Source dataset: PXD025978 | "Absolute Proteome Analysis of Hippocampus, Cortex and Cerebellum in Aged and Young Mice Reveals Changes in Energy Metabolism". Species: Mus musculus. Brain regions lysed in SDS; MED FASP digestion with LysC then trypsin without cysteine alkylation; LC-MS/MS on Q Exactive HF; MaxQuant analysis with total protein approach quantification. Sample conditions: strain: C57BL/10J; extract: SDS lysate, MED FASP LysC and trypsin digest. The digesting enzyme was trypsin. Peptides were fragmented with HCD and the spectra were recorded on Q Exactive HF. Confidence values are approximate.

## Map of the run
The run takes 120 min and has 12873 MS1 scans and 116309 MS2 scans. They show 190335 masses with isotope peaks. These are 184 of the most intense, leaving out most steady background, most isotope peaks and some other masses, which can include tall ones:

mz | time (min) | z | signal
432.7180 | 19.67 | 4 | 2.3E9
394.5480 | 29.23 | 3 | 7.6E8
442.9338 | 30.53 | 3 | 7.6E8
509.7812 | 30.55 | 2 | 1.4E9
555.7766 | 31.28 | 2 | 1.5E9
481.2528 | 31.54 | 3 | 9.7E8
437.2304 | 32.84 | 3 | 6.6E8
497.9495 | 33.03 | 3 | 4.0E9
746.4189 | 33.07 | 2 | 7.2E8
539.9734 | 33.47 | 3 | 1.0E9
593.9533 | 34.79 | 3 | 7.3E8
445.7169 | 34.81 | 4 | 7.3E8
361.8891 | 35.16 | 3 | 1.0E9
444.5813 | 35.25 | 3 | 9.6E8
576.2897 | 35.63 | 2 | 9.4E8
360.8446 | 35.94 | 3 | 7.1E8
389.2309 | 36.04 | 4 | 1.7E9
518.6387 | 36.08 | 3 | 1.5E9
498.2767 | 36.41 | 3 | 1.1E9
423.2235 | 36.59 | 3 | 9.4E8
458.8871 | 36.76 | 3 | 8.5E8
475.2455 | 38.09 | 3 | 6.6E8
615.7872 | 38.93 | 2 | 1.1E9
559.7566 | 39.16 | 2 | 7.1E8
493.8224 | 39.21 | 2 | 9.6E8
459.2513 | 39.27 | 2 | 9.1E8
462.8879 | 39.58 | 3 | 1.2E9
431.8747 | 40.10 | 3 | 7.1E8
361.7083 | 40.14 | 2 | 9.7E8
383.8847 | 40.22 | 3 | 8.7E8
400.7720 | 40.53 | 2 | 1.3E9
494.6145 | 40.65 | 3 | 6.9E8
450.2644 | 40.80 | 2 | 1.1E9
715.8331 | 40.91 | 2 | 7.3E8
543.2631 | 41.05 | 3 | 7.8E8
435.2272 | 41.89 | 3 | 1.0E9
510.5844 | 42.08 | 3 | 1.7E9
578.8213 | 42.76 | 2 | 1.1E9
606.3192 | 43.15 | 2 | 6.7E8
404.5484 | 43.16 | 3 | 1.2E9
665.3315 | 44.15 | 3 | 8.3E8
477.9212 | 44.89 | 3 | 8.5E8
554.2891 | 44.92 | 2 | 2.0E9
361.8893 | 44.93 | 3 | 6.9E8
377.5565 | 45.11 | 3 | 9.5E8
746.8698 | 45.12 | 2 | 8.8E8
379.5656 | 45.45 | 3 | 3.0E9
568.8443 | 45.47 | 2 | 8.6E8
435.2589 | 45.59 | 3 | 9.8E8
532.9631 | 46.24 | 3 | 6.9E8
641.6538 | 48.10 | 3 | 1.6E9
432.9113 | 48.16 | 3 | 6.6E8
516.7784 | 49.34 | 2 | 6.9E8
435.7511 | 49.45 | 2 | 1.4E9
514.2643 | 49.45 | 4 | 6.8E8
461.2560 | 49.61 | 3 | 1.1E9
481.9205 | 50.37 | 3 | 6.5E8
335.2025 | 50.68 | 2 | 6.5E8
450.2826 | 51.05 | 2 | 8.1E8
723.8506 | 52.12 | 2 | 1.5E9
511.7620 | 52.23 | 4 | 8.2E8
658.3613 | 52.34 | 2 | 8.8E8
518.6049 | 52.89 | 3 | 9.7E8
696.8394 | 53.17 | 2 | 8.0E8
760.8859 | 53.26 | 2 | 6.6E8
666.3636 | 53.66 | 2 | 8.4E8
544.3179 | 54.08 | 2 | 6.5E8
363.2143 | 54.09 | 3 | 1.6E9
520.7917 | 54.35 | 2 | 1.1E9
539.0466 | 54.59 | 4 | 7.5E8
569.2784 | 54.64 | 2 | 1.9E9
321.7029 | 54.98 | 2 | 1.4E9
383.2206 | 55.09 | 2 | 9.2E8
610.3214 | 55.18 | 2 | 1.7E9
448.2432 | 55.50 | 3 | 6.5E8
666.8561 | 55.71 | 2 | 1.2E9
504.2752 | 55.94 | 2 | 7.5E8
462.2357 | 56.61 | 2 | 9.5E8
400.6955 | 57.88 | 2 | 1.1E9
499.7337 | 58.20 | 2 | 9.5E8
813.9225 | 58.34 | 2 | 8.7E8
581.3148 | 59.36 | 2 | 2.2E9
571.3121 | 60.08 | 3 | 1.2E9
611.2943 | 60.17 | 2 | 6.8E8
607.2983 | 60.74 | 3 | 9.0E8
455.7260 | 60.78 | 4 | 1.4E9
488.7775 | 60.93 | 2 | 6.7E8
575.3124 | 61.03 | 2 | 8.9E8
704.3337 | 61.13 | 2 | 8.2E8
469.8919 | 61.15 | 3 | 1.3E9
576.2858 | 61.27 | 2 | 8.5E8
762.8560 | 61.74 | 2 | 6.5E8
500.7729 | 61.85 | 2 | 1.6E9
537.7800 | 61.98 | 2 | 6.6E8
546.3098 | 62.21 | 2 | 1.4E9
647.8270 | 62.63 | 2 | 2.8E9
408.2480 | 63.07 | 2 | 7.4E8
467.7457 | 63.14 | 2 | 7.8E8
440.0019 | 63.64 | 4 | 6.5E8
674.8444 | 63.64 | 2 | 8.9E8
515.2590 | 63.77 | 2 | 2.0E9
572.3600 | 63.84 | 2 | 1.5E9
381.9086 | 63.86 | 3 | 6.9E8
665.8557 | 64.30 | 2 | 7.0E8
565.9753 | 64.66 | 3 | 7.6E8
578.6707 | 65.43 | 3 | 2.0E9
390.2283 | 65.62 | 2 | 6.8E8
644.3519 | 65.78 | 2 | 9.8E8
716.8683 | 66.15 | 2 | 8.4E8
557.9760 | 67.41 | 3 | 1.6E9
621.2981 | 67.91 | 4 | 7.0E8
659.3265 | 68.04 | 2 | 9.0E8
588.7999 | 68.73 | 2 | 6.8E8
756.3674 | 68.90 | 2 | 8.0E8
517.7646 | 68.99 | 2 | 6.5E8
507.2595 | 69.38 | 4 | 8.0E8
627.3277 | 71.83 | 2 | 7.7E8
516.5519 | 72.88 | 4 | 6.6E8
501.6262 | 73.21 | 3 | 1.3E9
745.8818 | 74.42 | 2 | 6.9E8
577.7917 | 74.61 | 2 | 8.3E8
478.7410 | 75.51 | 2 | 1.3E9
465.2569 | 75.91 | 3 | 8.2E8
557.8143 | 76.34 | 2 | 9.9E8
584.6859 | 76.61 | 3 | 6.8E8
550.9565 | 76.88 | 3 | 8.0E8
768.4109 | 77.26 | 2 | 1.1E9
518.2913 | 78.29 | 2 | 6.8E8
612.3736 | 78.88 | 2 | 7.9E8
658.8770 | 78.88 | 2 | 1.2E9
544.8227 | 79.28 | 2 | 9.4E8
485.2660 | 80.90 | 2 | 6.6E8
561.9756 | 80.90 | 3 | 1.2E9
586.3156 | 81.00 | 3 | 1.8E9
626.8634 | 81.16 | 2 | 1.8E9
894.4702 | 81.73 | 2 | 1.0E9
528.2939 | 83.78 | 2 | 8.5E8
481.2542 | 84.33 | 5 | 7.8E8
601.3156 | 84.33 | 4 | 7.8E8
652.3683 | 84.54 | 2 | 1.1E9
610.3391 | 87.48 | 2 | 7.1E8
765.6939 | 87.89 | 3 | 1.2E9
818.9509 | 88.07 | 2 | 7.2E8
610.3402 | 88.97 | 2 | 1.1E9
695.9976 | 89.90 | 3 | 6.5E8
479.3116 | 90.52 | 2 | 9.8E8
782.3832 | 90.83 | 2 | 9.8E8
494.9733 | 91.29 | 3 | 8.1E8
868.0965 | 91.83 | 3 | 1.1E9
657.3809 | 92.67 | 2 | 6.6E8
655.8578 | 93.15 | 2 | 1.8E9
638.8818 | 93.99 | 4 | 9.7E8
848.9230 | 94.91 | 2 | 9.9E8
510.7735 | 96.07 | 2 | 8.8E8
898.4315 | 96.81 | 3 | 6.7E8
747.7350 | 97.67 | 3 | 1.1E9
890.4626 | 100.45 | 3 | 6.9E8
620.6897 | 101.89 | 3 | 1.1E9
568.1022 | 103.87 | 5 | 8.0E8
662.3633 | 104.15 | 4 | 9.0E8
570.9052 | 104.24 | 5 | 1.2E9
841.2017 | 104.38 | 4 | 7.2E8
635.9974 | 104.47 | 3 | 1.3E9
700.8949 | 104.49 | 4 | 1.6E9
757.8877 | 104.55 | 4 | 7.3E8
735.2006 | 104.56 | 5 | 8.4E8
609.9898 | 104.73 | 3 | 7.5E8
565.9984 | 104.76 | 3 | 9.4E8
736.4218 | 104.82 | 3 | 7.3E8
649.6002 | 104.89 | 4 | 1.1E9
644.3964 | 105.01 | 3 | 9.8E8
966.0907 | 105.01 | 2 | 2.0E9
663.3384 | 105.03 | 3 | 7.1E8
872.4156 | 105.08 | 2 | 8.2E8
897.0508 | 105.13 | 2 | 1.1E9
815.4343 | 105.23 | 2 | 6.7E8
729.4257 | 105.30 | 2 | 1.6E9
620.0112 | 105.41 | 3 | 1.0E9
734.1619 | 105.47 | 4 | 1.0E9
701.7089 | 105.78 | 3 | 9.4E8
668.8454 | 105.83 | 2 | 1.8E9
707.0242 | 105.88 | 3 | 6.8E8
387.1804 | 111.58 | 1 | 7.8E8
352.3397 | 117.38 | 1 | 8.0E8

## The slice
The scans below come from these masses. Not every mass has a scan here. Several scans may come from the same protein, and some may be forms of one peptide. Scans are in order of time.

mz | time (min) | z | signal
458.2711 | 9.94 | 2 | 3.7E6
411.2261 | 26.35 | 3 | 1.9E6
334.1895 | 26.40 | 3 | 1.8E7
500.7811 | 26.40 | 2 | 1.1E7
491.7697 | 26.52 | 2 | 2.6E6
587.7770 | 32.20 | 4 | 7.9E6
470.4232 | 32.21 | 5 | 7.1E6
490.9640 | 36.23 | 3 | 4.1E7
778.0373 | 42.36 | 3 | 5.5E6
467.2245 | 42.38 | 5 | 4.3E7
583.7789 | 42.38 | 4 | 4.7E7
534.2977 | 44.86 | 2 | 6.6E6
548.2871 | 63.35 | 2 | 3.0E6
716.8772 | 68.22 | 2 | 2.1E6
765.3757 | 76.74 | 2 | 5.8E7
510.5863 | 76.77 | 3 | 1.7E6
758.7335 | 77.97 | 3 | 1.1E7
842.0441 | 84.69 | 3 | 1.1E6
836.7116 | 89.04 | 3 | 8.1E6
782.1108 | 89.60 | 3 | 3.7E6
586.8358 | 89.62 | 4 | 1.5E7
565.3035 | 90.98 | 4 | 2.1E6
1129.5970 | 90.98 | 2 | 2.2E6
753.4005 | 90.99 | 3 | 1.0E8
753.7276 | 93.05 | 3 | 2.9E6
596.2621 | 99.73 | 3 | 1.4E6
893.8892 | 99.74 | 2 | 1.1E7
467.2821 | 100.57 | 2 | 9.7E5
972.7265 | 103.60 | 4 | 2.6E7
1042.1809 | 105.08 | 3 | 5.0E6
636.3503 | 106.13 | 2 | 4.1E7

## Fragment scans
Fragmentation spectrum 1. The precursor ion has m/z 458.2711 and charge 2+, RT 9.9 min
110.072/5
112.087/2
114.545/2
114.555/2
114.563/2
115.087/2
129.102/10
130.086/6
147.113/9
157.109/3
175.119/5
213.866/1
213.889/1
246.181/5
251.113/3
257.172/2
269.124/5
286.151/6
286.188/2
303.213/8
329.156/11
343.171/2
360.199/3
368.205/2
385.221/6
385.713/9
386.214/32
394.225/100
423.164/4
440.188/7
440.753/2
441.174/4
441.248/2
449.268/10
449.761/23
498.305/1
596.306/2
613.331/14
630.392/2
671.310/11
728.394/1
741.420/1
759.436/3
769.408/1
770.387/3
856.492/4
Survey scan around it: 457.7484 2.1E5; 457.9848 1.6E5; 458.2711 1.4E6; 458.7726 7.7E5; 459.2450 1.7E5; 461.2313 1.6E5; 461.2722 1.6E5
Shortlist: {"RELVDRK": 0.65, "REIVDRK": 0.35}
Annotation (best match):
112.09 → immonium R-NH3
129.10 → y1-H2O
130.09 → y1-NH3
147.11 → y1
269.12 → b2-NH3
286.15 → b2
286.19 → y2-NH3
303.21 → y2
385.22 → b6++
449.27 → prec-H2O++
449.76 → prec-NH3++
498.31 → b4
596.31 → b5-NH3
613.33 → b5
630.39 → y5
741.42 → y6-H2O
759.44 → y6

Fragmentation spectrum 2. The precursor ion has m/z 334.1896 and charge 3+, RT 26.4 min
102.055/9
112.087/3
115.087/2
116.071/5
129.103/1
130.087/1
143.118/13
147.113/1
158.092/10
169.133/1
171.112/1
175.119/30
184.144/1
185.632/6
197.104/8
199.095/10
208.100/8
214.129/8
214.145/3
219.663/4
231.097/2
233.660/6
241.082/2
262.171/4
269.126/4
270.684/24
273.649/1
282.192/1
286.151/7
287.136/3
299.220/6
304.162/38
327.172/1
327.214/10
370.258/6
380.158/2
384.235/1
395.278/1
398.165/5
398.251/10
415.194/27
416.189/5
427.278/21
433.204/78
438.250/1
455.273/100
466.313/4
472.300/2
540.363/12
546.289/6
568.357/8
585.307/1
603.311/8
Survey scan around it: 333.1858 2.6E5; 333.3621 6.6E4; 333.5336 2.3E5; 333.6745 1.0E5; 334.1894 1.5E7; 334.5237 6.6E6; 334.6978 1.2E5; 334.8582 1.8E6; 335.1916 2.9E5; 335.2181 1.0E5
Shortlist: {"GRLAGIEER": 0.99}
Annotation:
102.06 → immonium E
112.09 → immonium R-NH3
143.12 → internal GI-CO
158.09 → y1-NH3
171.11 → internal GI
175.12 → y1
197.10 → b2-NH3
208.10 → y3-H2O++
214.13 → b2
273.65 → y4++
286.15 → y2-H2O
287.14 → y2-NH3
299.22 → a3
304.16 → y2
327.21 → b3
370.26 → a4
398.25 → b4
415.19 → y3-H2O
427.28 → a5
433.20 → y3
438.25 → b5-NH3
455.27 → b5
540.36 → a6
546.29 → y4
568.36 → b6
603.31 → y5

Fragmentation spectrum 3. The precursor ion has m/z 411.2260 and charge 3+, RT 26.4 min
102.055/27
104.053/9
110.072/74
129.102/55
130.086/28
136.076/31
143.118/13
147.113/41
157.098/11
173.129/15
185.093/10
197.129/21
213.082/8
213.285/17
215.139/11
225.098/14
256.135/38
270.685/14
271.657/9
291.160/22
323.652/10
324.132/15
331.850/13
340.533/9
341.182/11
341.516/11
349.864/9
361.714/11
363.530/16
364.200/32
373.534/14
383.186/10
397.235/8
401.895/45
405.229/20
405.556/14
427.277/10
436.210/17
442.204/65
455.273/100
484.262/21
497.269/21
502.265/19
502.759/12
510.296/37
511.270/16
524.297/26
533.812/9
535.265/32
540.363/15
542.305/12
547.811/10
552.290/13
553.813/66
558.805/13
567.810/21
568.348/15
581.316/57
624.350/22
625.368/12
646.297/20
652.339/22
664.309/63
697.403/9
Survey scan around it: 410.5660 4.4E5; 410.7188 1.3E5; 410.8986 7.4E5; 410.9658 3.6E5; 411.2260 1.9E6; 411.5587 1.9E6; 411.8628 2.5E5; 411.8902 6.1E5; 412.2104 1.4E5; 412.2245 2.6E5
Compared with scan 2, the neutral mass is about 231.11 Da heavier. Recurring here: that scan's b5. Moved by the same mass: that scan's y2 to 535.27 (y4 here), y3 to 664.31 (y5 here).
Shortlist: {"GRLAGIEERCK": 0.90}
Annotation:
102.06 → immonium E
129.10 → y1-H2O
130.09 → y1-NH3
147.11 → y1
323.65 → y5-H2O++
427.28 → a5
455.27 → b5
535.27 → y4
646.30 → y5-H2O
664.31 → y5
697.40 → b7

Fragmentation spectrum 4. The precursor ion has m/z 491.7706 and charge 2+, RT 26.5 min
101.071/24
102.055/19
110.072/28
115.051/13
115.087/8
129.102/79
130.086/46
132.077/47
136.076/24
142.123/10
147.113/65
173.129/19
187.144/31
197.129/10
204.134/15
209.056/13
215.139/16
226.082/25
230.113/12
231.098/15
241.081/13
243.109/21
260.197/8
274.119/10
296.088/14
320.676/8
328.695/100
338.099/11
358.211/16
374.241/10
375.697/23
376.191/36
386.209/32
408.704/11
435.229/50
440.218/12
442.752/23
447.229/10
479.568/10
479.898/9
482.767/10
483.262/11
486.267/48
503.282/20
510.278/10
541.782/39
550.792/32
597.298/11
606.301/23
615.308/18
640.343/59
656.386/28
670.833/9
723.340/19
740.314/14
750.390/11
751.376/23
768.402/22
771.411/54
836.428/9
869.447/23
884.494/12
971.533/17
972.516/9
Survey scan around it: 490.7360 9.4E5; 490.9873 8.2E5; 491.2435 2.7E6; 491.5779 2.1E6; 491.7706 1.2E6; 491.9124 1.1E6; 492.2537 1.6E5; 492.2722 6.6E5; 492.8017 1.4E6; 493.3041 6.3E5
Shortlist: {"LTQHENIK": 0.99}
Annotation:
101.07 → immonium Q
102.06 → immonium E
110.07 → immonium H
129.10 → y1-H2O
130.09 → y1-NH3
147.11 → y1
187.14 → a2
197.13 → b2-H2O
215.14 → b2
260.20 → y2
320.68 → y5++
374.24 → y3
375.70 → y6-H2O++
376.19 → y6-NH3++
435.23 → y7++
482.77 → prec-H2O++
483.26 → prec-NH3++
503.28 → y4
640.34 → y5
723.34 → b6
750.39 → y6-H2O
751.38 → y6-NH3
768.40 → y6
836.43 → b7
869.45 → y7

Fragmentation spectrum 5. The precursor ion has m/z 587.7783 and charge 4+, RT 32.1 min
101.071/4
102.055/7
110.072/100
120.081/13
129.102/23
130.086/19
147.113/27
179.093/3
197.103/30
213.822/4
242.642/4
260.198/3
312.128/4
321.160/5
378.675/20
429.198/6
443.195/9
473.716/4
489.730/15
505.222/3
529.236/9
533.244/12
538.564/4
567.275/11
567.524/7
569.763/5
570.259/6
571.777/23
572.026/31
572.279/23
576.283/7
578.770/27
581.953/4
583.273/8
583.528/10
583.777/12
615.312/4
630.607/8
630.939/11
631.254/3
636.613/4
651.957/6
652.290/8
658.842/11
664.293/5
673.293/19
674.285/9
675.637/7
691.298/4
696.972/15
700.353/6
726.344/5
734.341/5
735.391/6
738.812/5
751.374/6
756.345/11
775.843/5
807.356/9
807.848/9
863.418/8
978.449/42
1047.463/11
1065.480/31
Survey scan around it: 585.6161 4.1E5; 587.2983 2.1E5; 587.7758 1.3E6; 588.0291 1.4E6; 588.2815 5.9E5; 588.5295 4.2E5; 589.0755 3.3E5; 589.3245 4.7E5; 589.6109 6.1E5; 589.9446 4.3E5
Shortlist: {"HRAFEDEM[Oxidation]SGRSGHFEQAIK": 0.99}
Annotation:
101.07 → immonium Q
102.06 → immonium E
110.07 → immonium H
120.08 → immonium F
129.10 → y1-H2O
130.09 → y1-NH3
147.11 → y1
260.20 → y2
321.16 → b5++
378.68 → b6++
443.20 → b7++
538.56 → b14+++
571.78 → prec-CH4SO++++
572.03 → prec-CH4SO++++ iso1
572.28 → prec-CH4SO++++ iso2
583.27 → prec-H2O++++
583.53 → prec-NH3++++
583.78 → prec-NH3++++ iso1
615.31 → y11++
630.61 → b16+++
630.94 → b16+++ iso1
658.84 → y12++
673.29 → b17+++
696.97 → b18+++
735.39 → y6
738.81 → b13++
756.35 → b6
807.36 → b14++

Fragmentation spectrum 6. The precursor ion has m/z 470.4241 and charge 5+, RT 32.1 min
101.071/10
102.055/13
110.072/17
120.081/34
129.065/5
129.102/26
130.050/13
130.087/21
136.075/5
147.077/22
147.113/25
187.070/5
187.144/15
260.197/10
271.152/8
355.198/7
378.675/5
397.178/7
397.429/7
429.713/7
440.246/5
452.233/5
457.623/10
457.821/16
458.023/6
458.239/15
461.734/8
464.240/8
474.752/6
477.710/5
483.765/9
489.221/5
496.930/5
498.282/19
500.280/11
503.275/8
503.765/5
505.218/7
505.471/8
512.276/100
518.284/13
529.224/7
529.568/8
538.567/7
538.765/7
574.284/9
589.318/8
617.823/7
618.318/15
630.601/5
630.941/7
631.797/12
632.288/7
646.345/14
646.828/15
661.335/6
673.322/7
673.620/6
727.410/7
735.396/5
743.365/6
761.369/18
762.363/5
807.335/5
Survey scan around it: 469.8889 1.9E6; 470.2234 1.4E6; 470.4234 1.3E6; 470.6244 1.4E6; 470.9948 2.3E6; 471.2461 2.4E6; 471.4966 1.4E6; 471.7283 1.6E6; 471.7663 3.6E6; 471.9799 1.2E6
The same neutral mass as scan 5, in a different charge state and at about the same time. Shared peaks include that scan's b6++, b14+++, b16+++, y1, y2 and y6.
Shortlist: {"HRAFEDEM[Oxidation]SGRSGHFEQAIK": 0.90}
Annotation:
101.07 → immonium Q
102.06 → immonium E
110.07 → immonium H
120.08 → immonium F
129.10 → y1-H2O
130.09 → y1-NH3
147.11 → y1
260.20 → y2
378.68 → b6++
457.62 → prec-CH4SO^5
457.82 → prec-CH4SO^5 iso1
458.02 → prec-CH4SO^5 iso2
512.28 → b4
538.57 → b14+++
630.60 → b16+++
735.40 → y6
807.34 → b14++
Probably mixed in: RNPANRLGSGPDGAEEIK (4+, m/z 471.00): b2 271.15, y4 518.28, y5 589.32, y6 646.35, y7 761.37

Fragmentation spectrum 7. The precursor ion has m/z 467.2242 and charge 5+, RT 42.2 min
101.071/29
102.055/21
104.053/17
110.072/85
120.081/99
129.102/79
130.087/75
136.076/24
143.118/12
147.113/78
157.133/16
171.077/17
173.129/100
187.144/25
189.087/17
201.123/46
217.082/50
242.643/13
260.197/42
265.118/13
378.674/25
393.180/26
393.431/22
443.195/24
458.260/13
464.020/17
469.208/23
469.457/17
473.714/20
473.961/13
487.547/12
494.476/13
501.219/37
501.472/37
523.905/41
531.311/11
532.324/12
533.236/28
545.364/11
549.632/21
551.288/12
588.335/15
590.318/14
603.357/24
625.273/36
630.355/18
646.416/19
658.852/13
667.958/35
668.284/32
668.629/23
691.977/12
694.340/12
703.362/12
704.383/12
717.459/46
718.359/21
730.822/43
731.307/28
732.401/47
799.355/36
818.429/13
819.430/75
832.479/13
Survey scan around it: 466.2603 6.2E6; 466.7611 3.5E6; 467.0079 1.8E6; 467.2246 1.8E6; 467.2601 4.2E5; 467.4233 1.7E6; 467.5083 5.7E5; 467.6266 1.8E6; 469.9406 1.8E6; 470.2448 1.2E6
Compared with scan 5, this peptide measures about 16.00 Da lighter. Shared peaks include that scan's b6++, b7++, y1 and y2. Shifted by that mass, divided by the ion's charge: that scan's b13++ to 730.82, b14++ to 799.36, b14+++ to 533.24, b16+++ to 625.27, b17+++ to 667.96.
Shortlist: {"HRAFEDEMSGRSGHFEQAIK": 0.99}
Annotation:
101.07 → immonium Q
102.06 → immonium E
104.05 → immonium M
110.07 → immonium H
120.08 → immonium F
129.10 → y1-H2O
130.09 → y1-NH3
147.11 → y1
260.20 → y2
378.67 → b6++
443.20 → b7++
487.55 → b13+++
533.24 → b14+++
588.34 → y5
625.27 → b16+++
667.96 → b17+++
730.82 → b13++
799.36 → b14++

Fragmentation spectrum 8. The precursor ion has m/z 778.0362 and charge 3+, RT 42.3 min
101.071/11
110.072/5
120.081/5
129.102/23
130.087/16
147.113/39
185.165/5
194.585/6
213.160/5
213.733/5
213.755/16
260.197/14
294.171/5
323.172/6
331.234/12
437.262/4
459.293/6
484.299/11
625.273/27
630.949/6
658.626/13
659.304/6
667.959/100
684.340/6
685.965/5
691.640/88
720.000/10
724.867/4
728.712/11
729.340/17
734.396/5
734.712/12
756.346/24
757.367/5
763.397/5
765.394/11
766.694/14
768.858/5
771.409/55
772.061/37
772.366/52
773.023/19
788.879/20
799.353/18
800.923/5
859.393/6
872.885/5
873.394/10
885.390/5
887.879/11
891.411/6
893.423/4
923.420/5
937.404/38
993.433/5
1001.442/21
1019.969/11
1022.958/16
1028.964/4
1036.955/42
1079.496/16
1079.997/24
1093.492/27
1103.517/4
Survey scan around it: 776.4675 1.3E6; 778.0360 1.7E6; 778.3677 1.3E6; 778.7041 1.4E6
Same neutral mass as scan 7, at another charge and at about the same time. Shared peaks include that scan's b14++, y1 and y2.
Shortlist: {"HRAFEDEMSGRSGHFEQAIK": 0.90}
Annotation:
101.07 → immonium Q
110.07 → immonium H
120.08 → immonium F
129.10 → y1-H2O
130.09 → y1-NH3
147.11 → y1
260.20 → y2
294.17 → b2
331.23 → y3
459.29 → y4
756.35 → b6
772.37 → prec-NH3+++
788.88 → y14++
799.35 → b14++
872.89 → b15++
873.39 → b15++ iso1
885.39 → b7
937.40 → b16++
1001.44 → b17++
1019.97 → y18++
1036.96 → b18++
1093.49 → b19++

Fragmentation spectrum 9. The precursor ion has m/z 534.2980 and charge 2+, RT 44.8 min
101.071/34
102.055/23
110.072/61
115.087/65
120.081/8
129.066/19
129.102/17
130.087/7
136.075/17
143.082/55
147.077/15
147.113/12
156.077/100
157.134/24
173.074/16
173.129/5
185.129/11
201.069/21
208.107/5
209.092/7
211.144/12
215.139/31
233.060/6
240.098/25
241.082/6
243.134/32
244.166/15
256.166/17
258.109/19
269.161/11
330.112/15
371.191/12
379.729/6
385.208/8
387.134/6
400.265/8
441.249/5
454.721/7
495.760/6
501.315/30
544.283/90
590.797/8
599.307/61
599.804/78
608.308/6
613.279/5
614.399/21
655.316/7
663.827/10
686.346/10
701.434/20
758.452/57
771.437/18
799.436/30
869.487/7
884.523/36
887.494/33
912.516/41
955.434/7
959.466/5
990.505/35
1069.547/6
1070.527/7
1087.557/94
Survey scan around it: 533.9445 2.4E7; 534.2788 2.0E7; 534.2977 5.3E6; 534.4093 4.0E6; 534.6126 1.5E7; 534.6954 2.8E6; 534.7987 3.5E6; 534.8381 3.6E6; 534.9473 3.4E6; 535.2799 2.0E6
Shortlist: {"RLEEASLLH": 0.98}
Annotation:
102.06 → immonium E
110.07 → immonium H
156.08 → y1
269.16 → y2
686.35 → b6
771.44 → a7
799.44 → b7
884.52 → a8
912.52 → b8

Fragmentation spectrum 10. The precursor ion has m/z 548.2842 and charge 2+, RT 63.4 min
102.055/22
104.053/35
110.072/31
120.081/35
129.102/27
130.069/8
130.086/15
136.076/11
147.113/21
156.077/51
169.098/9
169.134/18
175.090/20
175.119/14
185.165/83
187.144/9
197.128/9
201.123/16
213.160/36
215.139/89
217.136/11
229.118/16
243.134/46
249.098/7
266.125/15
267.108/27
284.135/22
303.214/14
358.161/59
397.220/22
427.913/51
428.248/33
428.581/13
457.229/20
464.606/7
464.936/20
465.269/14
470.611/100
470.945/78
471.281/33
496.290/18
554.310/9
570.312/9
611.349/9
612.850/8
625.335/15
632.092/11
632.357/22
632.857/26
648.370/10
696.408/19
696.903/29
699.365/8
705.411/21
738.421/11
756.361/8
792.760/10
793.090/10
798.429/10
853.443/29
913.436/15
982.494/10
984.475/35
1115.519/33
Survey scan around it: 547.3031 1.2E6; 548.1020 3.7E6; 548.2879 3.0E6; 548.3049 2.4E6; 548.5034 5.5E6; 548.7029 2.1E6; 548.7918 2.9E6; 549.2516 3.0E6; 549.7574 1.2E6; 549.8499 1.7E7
Shortlist: {"LEDLEVIQH": 0.90}
Annotation:
102.06 → immonium E
110.07 → immonium H
156.08 → y1
215.14 → a2
243.13 → b2
266.13 → y2-H2O
267.11 → y2-NH3
284.14 → y2
358.16 → b3
397.22 → y3
457.23 → internal DLEV
496.29 → y4
625.34 → y5
699.37 → b6
738.42 → y6
853.44 → y7
982.49 → y8

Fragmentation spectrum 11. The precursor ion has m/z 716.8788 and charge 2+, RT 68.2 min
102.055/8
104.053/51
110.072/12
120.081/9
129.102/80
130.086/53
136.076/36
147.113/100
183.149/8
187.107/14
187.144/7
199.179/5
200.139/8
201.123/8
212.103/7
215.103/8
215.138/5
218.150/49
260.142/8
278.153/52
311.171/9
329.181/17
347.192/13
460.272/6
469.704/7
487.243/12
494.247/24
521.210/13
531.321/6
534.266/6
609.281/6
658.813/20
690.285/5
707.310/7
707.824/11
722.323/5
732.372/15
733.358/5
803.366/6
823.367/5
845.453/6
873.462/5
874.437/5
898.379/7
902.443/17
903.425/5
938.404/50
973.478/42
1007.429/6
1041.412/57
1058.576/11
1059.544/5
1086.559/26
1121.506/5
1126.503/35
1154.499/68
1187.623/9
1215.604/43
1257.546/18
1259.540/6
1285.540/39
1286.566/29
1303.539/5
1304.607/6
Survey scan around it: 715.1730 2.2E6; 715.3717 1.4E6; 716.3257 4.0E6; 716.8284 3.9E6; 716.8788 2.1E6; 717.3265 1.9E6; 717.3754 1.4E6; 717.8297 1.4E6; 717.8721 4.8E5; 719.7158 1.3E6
Shortlist: {"TGMERDLVAIEAK": 0.99}
Annotation:
102.06 → immonium E
104.05 → immonium M
129.10 → y1-H2O
130.09 → y1-NH3
147.11 → y1
200.14 → y2-H2O
201.12 → y2-NH3
218.15 → y2
329.18 → y3-H2O
347.19 → y3
460.27 → y4
487.24 → b9++
531.32 → y5
690.29 → b6
803.37 → b7
902.44 → b8
973.48 → b9
1086.56 → b10
1215.60 → b11

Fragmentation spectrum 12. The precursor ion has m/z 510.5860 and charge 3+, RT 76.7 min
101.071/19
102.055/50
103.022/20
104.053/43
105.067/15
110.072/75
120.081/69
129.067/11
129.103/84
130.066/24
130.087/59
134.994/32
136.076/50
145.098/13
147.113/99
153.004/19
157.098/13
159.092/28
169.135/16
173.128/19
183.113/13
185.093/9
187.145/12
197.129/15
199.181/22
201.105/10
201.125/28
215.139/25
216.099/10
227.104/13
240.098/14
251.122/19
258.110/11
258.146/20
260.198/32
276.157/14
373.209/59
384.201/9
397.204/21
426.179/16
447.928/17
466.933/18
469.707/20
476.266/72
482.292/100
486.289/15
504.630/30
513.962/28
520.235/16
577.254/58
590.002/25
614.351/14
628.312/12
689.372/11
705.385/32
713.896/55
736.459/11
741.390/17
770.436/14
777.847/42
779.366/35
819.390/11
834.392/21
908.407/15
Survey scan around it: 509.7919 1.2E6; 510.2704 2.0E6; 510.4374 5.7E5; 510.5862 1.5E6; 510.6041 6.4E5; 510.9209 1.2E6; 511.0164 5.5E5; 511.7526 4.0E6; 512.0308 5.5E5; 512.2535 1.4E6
Shortlist: {"EQWLNNMQIPEK": 0.99}
Annotation:
101.07 → immonium Q
102.06 → a1
104.05 → immonium M
129.10 → y1-H2O
130.07 → y2-NH3++
130.09 → y1-NH3
147.11 → y1
159.09 → immonium W
240.10 → b2-H2O
258.11 → b2
258.15 → y2-H2O
276.16 → y2
373.21 → y3
426.18 → b3-H2O
486.29 → y4
614.35 → y5
628.31 → y10-NH3++

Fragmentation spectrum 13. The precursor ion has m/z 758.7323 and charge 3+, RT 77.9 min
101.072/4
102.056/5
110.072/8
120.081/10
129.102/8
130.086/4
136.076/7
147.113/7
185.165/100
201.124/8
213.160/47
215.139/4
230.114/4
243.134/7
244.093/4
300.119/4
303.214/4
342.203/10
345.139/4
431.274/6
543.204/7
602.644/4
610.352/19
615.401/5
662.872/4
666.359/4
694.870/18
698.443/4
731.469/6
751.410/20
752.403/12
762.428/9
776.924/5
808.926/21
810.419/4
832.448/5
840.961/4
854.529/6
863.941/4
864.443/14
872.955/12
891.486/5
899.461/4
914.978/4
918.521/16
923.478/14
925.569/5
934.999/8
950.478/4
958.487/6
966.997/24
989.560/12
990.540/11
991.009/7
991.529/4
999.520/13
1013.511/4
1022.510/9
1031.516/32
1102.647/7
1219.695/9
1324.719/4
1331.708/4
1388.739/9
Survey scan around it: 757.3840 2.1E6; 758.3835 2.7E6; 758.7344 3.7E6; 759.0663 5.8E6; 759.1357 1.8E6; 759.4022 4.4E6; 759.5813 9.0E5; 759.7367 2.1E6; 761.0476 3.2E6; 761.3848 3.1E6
Shortlist: {"VIESTQDLGNDLAGVM[Oxidation]ALQRK": 0.99}
Annotation:
101.07 → immonium Q
102.06 → immonium E
129.10 → y1-H2O
130.09 → y1-NH3
147.11 → y1
185.17 → a2
213.16 → b2
215.14 → internal IE-CO
230.11 → internal TQ
243.13 → internal IE
244.09 → internal QD
303.21 → y2
342.20 → b3
345.14 → internal TQD
431.27 → y3
662.87 → y13-CH4SO++
666.36 → y12++
694.87 → y13++
751.41 → y14++
762.43 → y6
776.92 → y15-CH4SO++
808.93 → y15++
840.96 → y16-CH4SO++
863.94 → y16-H2O++
864.44 → y16-NH3++
872.96 → y16++
891.49 → y17-CH4SO++
918.52 → y8
923.48 → y17++
935.00 → y18-CH4SO++
958.49 → y18-NH3++
967.00 → y18++
989.56 → y9
999.52 → y19-CH4SO++
1022.51 → y19-H2O++
1031.52 → y19++
1102.65 → y10
1331.71 → y12
1388.74 → y13

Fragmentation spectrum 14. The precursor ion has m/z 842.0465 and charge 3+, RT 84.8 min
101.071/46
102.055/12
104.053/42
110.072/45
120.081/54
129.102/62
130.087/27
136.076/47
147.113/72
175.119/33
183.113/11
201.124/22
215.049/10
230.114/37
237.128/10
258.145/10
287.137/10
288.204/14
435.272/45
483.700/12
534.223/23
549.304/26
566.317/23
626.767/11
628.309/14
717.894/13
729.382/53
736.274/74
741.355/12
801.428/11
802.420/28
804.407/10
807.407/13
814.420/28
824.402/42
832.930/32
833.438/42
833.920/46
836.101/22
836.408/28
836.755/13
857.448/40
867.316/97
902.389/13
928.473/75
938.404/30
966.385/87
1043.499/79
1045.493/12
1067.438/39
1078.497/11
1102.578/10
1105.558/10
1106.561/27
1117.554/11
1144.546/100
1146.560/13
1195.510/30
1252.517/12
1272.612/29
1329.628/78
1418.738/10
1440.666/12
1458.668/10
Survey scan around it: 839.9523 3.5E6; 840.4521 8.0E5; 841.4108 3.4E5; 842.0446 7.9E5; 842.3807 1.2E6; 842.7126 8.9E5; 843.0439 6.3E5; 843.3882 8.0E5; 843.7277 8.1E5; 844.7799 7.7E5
Shortlist: {"MRDM[Oxidation]GEMVTQGQTDAQYMFLR": 0.65, "M[Oxidation]RDMGEMVTQGQTDAQYMFLR": 0.35}
Annotation (best match):
101.07 → immonium Q
102.06 → immonium E
104.05 → immonium M
120.08 → immonium F
136.08 → immonium Y
175.12 → y1
183.11 → internal VT-H2O
201.12 → internal VT
230.11 → internal TQ
287.14 → internal TQG
288.20 → y2
435.27 → y3
483.70 → b8++
534.22 → b9++
566.32 → y4
626.77 → b11++
729.38 → y5
736.27 → b6
857.45 → y6
867.32 → b7
902.39 → b8-CH4SO
928.47 → y7
966.39 → b8
1043.50 → y8
1067.44 → b9
1144.55 → y9
1195.51 → b10
1252.52 → b11
1272.61 → y10
1329.63 → y11
1440.67 → y12-NH3

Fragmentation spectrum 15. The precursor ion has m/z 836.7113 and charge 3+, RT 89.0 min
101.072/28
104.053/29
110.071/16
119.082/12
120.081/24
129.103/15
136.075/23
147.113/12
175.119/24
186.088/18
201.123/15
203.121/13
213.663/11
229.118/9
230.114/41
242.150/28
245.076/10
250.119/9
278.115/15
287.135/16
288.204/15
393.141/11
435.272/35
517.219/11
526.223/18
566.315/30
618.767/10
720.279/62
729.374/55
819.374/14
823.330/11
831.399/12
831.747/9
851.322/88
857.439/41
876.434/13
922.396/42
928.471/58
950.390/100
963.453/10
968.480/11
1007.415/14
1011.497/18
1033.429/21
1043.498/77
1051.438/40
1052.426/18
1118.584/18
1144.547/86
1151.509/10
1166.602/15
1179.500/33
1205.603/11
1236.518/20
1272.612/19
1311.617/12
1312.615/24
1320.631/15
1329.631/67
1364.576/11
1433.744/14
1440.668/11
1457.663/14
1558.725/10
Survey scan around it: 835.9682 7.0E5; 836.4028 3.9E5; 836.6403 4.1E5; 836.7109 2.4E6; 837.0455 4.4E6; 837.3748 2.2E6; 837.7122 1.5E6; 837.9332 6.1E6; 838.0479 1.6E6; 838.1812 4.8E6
Shortlist: {"MRDMGEMVTQGQTDAQYMFLR": 0.99}
Annotation:
101.07 → immonium Q
104.05 → immonium M
120.08 → immonium F
136.08 → immonium Y
175.12 → y1
186.09 → internal QG
201.12 → internal VT
230.11 → internal TQ
287.14 → internal TQG
288.20 → y2
435.27 → y3
517.22 → b9-H2O++
526.22 → b9++
566.32 → y4
618.77 → b11++
720.28 → b6
729.37 → y5
823.33 → a7
851.32 → b7
857.44 → y6
922.40 → a8
928.47 → y7
950.39 → b8
1033.43 → b9-H2O
1043.50 → y8
1051.44 → b9
1144.55 → y9
1151.51 → a10
1179.50 → b10
1236.52 → b11
1272.61 → y10
1311.62 → y11-H2O
1329.63 → y11
1364.58 → b12
1440.67 → y12-NH3
1558.73 → y13

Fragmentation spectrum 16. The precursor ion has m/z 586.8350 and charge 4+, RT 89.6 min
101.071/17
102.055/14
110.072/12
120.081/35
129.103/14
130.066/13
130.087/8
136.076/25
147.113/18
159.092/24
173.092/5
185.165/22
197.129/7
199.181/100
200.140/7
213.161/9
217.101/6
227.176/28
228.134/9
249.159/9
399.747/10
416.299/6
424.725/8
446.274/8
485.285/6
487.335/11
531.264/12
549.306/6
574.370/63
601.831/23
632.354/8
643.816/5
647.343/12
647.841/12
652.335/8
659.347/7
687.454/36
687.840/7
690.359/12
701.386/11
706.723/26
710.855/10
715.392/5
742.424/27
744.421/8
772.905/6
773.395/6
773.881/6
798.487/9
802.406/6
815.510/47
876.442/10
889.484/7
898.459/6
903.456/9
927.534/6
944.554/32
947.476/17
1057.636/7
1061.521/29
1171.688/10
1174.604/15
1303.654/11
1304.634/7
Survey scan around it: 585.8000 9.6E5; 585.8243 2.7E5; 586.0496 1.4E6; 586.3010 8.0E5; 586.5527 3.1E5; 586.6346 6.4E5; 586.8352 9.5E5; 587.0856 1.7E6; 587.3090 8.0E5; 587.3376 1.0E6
Shortlist: {"IIYIREQWANLEQLSAIRK": 0.99}
Annotation:
101.07 → immonium Q
102.06 → immonium E
129.10 → y1-H2O
130.09 → y1-NH3
136.08 → immonium Y
147.11 → y1
159.09 → immonium W
199.18 → a2
200.14 → y3-NH3++
227.18 → b2
228.13 → internal NL
399.75 → y7-NH3++
416.30 → y3
487.34 → y4
574.37 → y5
687.45 → y6
706.72 → y17+++
744.42 → y18+++
798.49 → y7-NH3
815.51 → y7
927.53 → y8-NH3
944.55 → y8
1057.64 → y9
1171.69 → y10

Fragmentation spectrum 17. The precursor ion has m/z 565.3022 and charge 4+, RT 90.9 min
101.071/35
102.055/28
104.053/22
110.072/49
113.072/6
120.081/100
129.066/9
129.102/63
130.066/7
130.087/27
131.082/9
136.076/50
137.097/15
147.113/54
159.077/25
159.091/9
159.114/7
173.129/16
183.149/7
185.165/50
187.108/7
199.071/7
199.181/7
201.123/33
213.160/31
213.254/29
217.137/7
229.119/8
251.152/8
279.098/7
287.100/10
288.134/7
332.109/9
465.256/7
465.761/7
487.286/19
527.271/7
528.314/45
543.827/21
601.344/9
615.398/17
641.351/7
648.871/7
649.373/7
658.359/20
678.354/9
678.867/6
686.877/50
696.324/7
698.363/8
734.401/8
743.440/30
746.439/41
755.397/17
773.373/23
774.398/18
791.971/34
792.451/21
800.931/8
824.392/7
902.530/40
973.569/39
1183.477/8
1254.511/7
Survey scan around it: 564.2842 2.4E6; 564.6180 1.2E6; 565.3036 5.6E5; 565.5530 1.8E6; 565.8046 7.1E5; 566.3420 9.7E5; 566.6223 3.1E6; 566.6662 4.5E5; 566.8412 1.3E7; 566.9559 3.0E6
Relative to scan 13, this peptide measures about 16.00 Da lighter. The peaks in common include that scan's b2 and y1. Moved by the same mass, divided by the ion's charge: that scan's y6 to 746.44, y8 to 902.53, y9 to 973.57, y12++ to 658.36, y13++ to 686.88.
Shortlist: {"VIESTQDLGNDLAGVMALQRK": 0.99}
Annotation:
101.07 → immonium Q
102.06 → immonium E
104.05 → immonium M
129.10 → y1-H2O
130.09 → y1-NH3
147.11 → y1
185.17 → a2
213.16 → b2
287.10 → internal GND
487.29 → y9++
543.83 → y10++
601.34 → y11++
615.40 → y5
658.36 → y12++
686.88 → y13++
746.44 → y6
773.37 → b7
800.93 → y15++
902.53 → y8
973.57 → y9

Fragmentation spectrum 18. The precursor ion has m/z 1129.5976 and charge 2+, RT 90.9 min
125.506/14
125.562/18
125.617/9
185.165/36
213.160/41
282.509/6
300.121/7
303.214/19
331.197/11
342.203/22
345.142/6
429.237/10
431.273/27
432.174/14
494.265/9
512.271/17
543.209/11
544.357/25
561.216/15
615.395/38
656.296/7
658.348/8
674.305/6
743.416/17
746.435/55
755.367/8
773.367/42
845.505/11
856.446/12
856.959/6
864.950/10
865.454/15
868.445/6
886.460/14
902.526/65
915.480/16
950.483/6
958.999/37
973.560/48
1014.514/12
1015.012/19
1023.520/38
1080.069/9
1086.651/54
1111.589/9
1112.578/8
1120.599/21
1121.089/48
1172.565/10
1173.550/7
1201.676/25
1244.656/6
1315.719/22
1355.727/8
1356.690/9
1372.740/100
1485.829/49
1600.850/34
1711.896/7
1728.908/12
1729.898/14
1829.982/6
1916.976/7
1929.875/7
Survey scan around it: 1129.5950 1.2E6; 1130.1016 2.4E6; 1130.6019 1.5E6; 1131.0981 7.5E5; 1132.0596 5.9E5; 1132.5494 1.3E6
Same neutral mass as scan 17, at another charge and at about the same time. Recurring here: scan 17's b2, b7, y5, y6, y8 and y9.
Shortlist: {"VIESTQDLGNDLAGVMALQRK": 0.99}
Annotation:
185.17 → a2
213.16 → b2
303.21 → y2
342.20 → b3
345.14 → internal TQD
429.24 → b4
431.27 → y3
432.17 → internal STQD
512.27 → b5-H2O
544.36 → y4
615.40 → y5
658.35 → b6
743.42 → y14++
746.44 → y6
755.37 → b7-H2O
773.37 → b7
845.51 → y7
856.45 → y16-NH3++
864.95 → y16++
865.45 → y16++ iso1
868.45 → b8-H2O
886.46 → b8
902.53 → y8
915.48 → y17++
950.48 → y18-NH3++
959.00 → y18++
973.56 → y9
1014.51 → y19-H2O++
1015.01 → y19-NH3++
1023.52 → y19++
1080.07 → y20++
1086.65 → y10
1120.60 → prec-H2O++
1121.09 → prec-NH3++
1201.68 → y11
1315.72 → y12
1355.73 → y13-NH3
1372.74 → y13
1485.83 → y14
1600.85 → y15
1711.90 → y16-NH3
1728.91 → y16
1729.90 → y16 iso1
1829.98 → y17
1916.98 → y18

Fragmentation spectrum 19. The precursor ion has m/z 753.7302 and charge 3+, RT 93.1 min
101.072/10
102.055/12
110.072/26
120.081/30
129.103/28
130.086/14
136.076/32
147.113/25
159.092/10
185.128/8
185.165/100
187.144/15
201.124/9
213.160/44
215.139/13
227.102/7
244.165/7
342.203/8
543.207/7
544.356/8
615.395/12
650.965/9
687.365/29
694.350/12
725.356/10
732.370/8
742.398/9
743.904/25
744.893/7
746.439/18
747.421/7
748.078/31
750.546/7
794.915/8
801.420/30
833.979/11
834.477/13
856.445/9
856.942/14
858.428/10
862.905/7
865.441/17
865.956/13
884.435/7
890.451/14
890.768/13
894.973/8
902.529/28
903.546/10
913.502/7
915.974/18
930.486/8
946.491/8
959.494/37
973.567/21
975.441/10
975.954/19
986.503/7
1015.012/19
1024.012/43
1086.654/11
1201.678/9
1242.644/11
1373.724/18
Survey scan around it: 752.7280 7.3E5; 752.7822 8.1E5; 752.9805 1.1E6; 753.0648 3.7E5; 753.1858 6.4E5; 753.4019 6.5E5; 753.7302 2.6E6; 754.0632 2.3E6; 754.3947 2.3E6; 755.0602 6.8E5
Relative to scan 18, the neutral mass is about 0.99 Da heavier. The peaks in common include that scan's b3, y4, y5, y6, y8, y9, y10 and y11. Moved by the same mass, divided by the ion's charge: that scan's y13 to 1373.72, y14++ to 743.90, y16++ to 865.44, y17++ to 915.97, y18++ to 959.49.
Shortlist: {"VIESTQDLGN[Deamidated]DLAGVMALQRK": 0.95}
Annotation:
101.07 → immonium Q
102.06 → immonium E
129.10 → y1-H2O
130.09 → y1-NH3
147.11 → y1
185.13 → internal LA
185.17 → a2
213.16 → b2
342.20 → b3
544.36 → y4
615.40 → y5
687.37 → y13++
743.90 → y14++
746.44 → y6
801.42 → y15++
856.45 → y16-H2O++
856.94 → y16-NH3++
865.44 → y16++
902.53 → y8
915.97 → y17++
959.49 → y18++
973.57 → y9
1015.01 → y19-H2O++
1024.01 → y19++
1086.65 → y10
1201.68 → y11
1373.72 → y13

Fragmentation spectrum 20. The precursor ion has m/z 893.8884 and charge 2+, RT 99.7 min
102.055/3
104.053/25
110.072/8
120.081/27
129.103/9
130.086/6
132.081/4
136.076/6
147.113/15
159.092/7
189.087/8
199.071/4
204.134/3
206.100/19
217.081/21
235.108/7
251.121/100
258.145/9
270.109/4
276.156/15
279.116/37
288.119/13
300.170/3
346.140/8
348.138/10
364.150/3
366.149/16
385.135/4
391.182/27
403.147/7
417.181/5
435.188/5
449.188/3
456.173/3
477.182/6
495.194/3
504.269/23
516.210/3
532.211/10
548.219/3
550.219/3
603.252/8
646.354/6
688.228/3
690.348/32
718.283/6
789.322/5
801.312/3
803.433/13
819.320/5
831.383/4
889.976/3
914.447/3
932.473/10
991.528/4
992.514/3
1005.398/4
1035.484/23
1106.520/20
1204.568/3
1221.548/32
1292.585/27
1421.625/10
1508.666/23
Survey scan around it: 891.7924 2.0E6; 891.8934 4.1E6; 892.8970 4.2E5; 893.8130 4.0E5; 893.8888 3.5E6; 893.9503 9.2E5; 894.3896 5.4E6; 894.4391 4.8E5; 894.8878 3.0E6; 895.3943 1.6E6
Shortlist: {"MFSEADACELWIDEK": 0.99}
Annotation:
102.06 → immonium E
104.05 → immonium M
120.08 → immonium F
129.10 → y1-H2O
130.09 → y1-NH3
147.11 → y1
159.09 → immonium W
189.09 → internal SE-CO
199.07 → internal SE-H2O
217.08 → internal SE
235.11 → internal FS
251.12 → a2
258.15 → y2-H2O
270.11 → internal SEA-H2O
276.16 → y2
279.12 → b2
288.12 → internal SEA
300.17 → internal LW
346.14 → internal FSE-H2O
348.14 → b3-H2O
364.15 → internal FSE
366.15 → b3
391.18 → y3
403.15 → internal SEAD
417.18 → internal ACEL
435.19 → internal FSEA
477.18 → b4-H2O
495.19 → b4
504.27 → y4
548.22 → b5-H2O
690.35 → y5
803.43 → y6
932.47 → y7
1035.48 → y8
1106.52 → y9
1221.55 → y10
1292.59 → y11
1421.63 → y12
1508.67 → y13

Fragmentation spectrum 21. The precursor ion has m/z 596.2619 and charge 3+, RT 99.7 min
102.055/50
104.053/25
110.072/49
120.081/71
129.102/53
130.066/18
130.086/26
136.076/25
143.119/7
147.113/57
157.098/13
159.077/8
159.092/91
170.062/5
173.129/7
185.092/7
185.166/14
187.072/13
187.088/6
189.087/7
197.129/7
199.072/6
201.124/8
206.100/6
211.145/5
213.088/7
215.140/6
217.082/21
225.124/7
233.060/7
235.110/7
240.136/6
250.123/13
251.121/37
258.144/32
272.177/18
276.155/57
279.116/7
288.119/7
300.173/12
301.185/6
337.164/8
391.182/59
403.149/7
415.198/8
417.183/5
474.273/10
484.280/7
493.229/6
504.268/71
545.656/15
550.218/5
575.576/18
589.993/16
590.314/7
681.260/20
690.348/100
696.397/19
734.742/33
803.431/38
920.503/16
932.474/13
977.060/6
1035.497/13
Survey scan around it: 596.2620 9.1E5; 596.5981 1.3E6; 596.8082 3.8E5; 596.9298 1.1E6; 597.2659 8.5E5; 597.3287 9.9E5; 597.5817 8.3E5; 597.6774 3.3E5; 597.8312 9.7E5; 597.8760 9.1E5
The same neutral mass as scan 20, in a different charge state and at about the same time. Shared peaks include scan 20's b2, y1, y2, y3, y4, y5, y6 and y7.
Shortlist: {"MFSEADACELWIDEK": 0.99}
Annotation:
102.06 → immonium E
104.05 → immonium M
120.08 → immonium F
129.10 → y1-H2O
130.07 → y2-NH3++
130.09 → y1-NH3
147.11 → y1
159.08 → internal AD-CO
159.09 → immonium W
187.07 → internal AD
187.09 → y3-H2O++
189.09 → internal SE-CO
199.07 → internal SE-H2O
217.08 → internal SE
233.06 → internal CE
235.11 → internal FS
251.12 → a2
258.14 → y2-H2O
272.18 → internal LW-CO
276.16 → y2
279.12 → b2
288.12 → internal SEA
300.17 → internal LW
337.16 → y5-NH3++
391.18 → y3
403.15 → internal SEAD
415.20 → internal WID
417.18 → internal ACEL
504.27 → y4
681.26 → b6
690.35 → y5
803.43 → y6
932.47 → y7

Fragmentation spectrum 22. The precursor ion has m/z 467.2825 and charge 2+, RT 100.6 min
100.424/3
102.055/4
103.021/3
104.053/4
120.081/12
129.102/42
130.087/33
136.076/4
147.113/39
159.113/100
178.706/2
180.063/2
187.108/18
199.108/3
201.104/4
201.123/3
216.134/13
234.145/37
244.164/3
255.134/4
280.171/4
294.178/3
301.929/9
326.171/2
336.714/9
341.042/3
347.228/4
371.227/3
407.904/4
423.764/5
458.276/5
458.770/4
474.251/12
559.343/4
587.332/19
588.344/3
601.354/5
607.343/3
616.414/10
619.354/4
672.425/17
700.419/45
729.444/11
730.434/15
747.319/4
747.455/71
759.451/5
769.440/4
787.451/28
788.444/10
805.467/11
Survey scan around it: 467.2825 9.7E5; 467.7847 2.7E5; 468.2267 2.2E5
Shortlist: {"SVMRLLSK": 0.99}
Annotation:
104.05 → immonium M
129.10 → y1-H2O
130.09 → y1-NH3
147.11 → y1
159.11 → a2
187.11 → b2
201.12 → internal LS
216.13 → y2-H2O
234.15 → y2
347.23 → y3
423.76 → y7++
458.28 → prec-H2O++
458.77 → prec-NH3++
474.25 → b4
559.34 → a5
587.33 → b5
616.41 → y5
672.43 → a6
700.42 → b6
729.44 → y6-H2O
730.43 → y6-NH3
747.46 → y6
759.45 → a7
769.44 → b7-H2O
787.45 → b7

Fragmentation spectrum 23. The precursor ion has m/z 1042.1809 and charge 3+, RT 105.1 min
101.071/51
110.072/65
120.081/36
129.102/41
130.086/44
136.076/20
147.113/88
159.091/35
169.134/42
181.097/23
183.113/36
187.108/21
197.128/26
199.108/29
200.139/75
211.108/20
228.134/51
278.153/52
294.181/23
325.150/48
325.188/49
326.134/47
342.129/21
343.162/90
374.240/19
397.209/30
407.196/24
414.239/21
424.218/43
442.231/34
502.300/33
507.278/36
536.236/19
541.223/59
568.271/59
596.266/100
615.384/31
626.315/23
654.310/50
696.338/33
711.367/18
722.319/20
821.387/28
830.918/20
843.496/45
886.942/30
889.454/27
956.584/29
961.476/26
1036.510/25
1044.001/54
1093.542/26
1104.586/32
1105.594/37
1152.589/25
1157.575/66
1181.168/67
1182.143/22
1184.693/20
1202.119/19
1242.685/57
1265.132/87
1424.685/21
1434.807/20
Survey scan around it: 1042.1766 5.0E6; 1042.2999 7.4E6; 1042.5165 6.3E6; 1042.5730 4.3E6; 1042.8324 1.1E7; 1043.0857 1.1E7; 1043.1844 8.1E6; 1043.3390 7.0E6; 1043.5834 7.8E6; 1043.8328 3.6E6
Shortlist: {"LESEHPDQAQAILSRLAEISDVWEEMK": 0.90}
Annotation:
101.07 → immonium Q
110.07 → immonium H
129.10 → y1-H2O
130.09 → y1-NH3
147.11 → y1
159.09 → immonium W
278.15 → y2
407.20 → y3
536.24 → y4
568.27 → a5
596.27 → b5
722.32 → y5
821.39 → y6
961.48 → y25+++
1036.51 → prec-NH3+++
1152.59 → b21++
1202.12 → b22++
1265.13 → y22++

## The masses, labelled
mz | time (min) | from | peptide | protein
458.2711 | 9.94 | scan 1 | RELVDRK (I or L uncertain) | Sptbn1 (or a close relative)
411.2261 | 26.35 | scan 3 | GRLAGIEERCK | Sptbn1
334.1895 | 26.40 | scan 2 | GRLAGIEER | Sptbn1
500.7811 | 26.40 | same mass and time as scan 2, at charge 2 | GRLAGIEER | Sptbn1
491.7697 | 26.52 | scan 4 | LTQHENIK | Sptbn1
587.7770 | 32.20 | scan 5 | HRAFEDEM[Oxidation]SGRSGHFEQAIK | Sptbn1
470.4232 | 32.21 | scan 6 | HRAFEDEM[Oxidation]SGRSGHFEQAIK | Sptbn1
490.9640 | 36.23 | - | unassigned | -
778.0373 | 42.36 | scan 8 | HRAFEDEMSGRSGHFEQAIK | Sptbn1
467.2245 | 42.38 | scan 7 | HRAFEDEMSGRSGHFEQAIK | Sptbn1
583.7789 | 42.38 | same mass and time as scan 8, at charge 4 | HRAFEDEMSGRSGHFEQAIK | Sptbn1
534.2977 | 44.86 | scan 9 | RLEEASLLH | Sptbn1
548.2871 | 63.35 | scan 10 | LEDLEVIQH | Sptbn1
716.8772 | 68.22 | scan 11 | TGMERDLVAIEAK | Sptbn1
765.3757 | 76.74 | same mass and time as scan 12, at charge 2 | EQWLNNMQIPEK | Sptbn1
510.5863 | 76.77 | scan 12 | EQWLNNMQIPEK | Sptbn1
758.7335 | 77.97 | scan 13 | VIESTQDLGNDLAGVM[Oxidation]ALQRK | Sptbn1
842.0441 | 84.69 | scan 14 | MRDM[Oxidation]GEMVTQGQTDAQYMFLR (site uncertain) | Sptbn1
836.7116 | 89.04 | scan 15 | MRDMGEMVTQGQTDAQYMFLR | Sptbn1
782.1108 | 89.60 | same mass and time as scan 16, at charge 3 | IIYIREQWANLEQLSAIRK | Sptbn1
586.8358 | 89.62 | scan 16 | IIYIREQWANLEQLSAIRK | Sptbn1
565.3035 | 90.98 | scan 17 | VIESTQDLGNDLAGVMALQRK | Sptbn1
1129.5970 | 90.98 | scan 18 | VIESTQDLGNDLAGVMALQRK | Sptbn1
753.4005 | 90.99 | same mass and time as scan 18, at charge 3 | VIESTQDLGNDLAGVMALQRK | Sptbn1
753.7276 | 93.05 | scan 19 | VIESTQDLGN[Deamidated]DLAGVMALQRK | Sptbn1
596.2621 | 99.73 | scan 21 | MFSEADACELWIDEK | Sptbn1
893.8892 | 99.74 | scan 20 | MFSEADACELWIDEK | Sptbn1
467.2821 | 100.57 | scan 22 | SVMRLLSK | Sptbn1
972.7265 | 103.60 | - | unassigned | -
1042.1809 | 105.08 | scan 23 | LESEHPDQAQAILSRLAEISDVWEEMK | Sptbn1
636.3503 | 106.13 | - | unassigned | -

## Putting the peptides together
- Scans 1, 2, 3, 4, 5, 6, 7, 8, 9, 10, 11, 12, 13, 14, 15, 16, 17, 18, 19, 20, 21, 22 and 23: 15 peptides of Spectrin beta chain, non-erythrocytic 1 (Sptbn1, Q62261). These scans cover residues 672-699, 719-737, 739-747, 822-832, 854-889, 941-947, 977-997, 999-1011, 1022-1048, 1101-1108 and 1121-1141 of its 2363 residues. 1 of the peptides could also come from a close relative.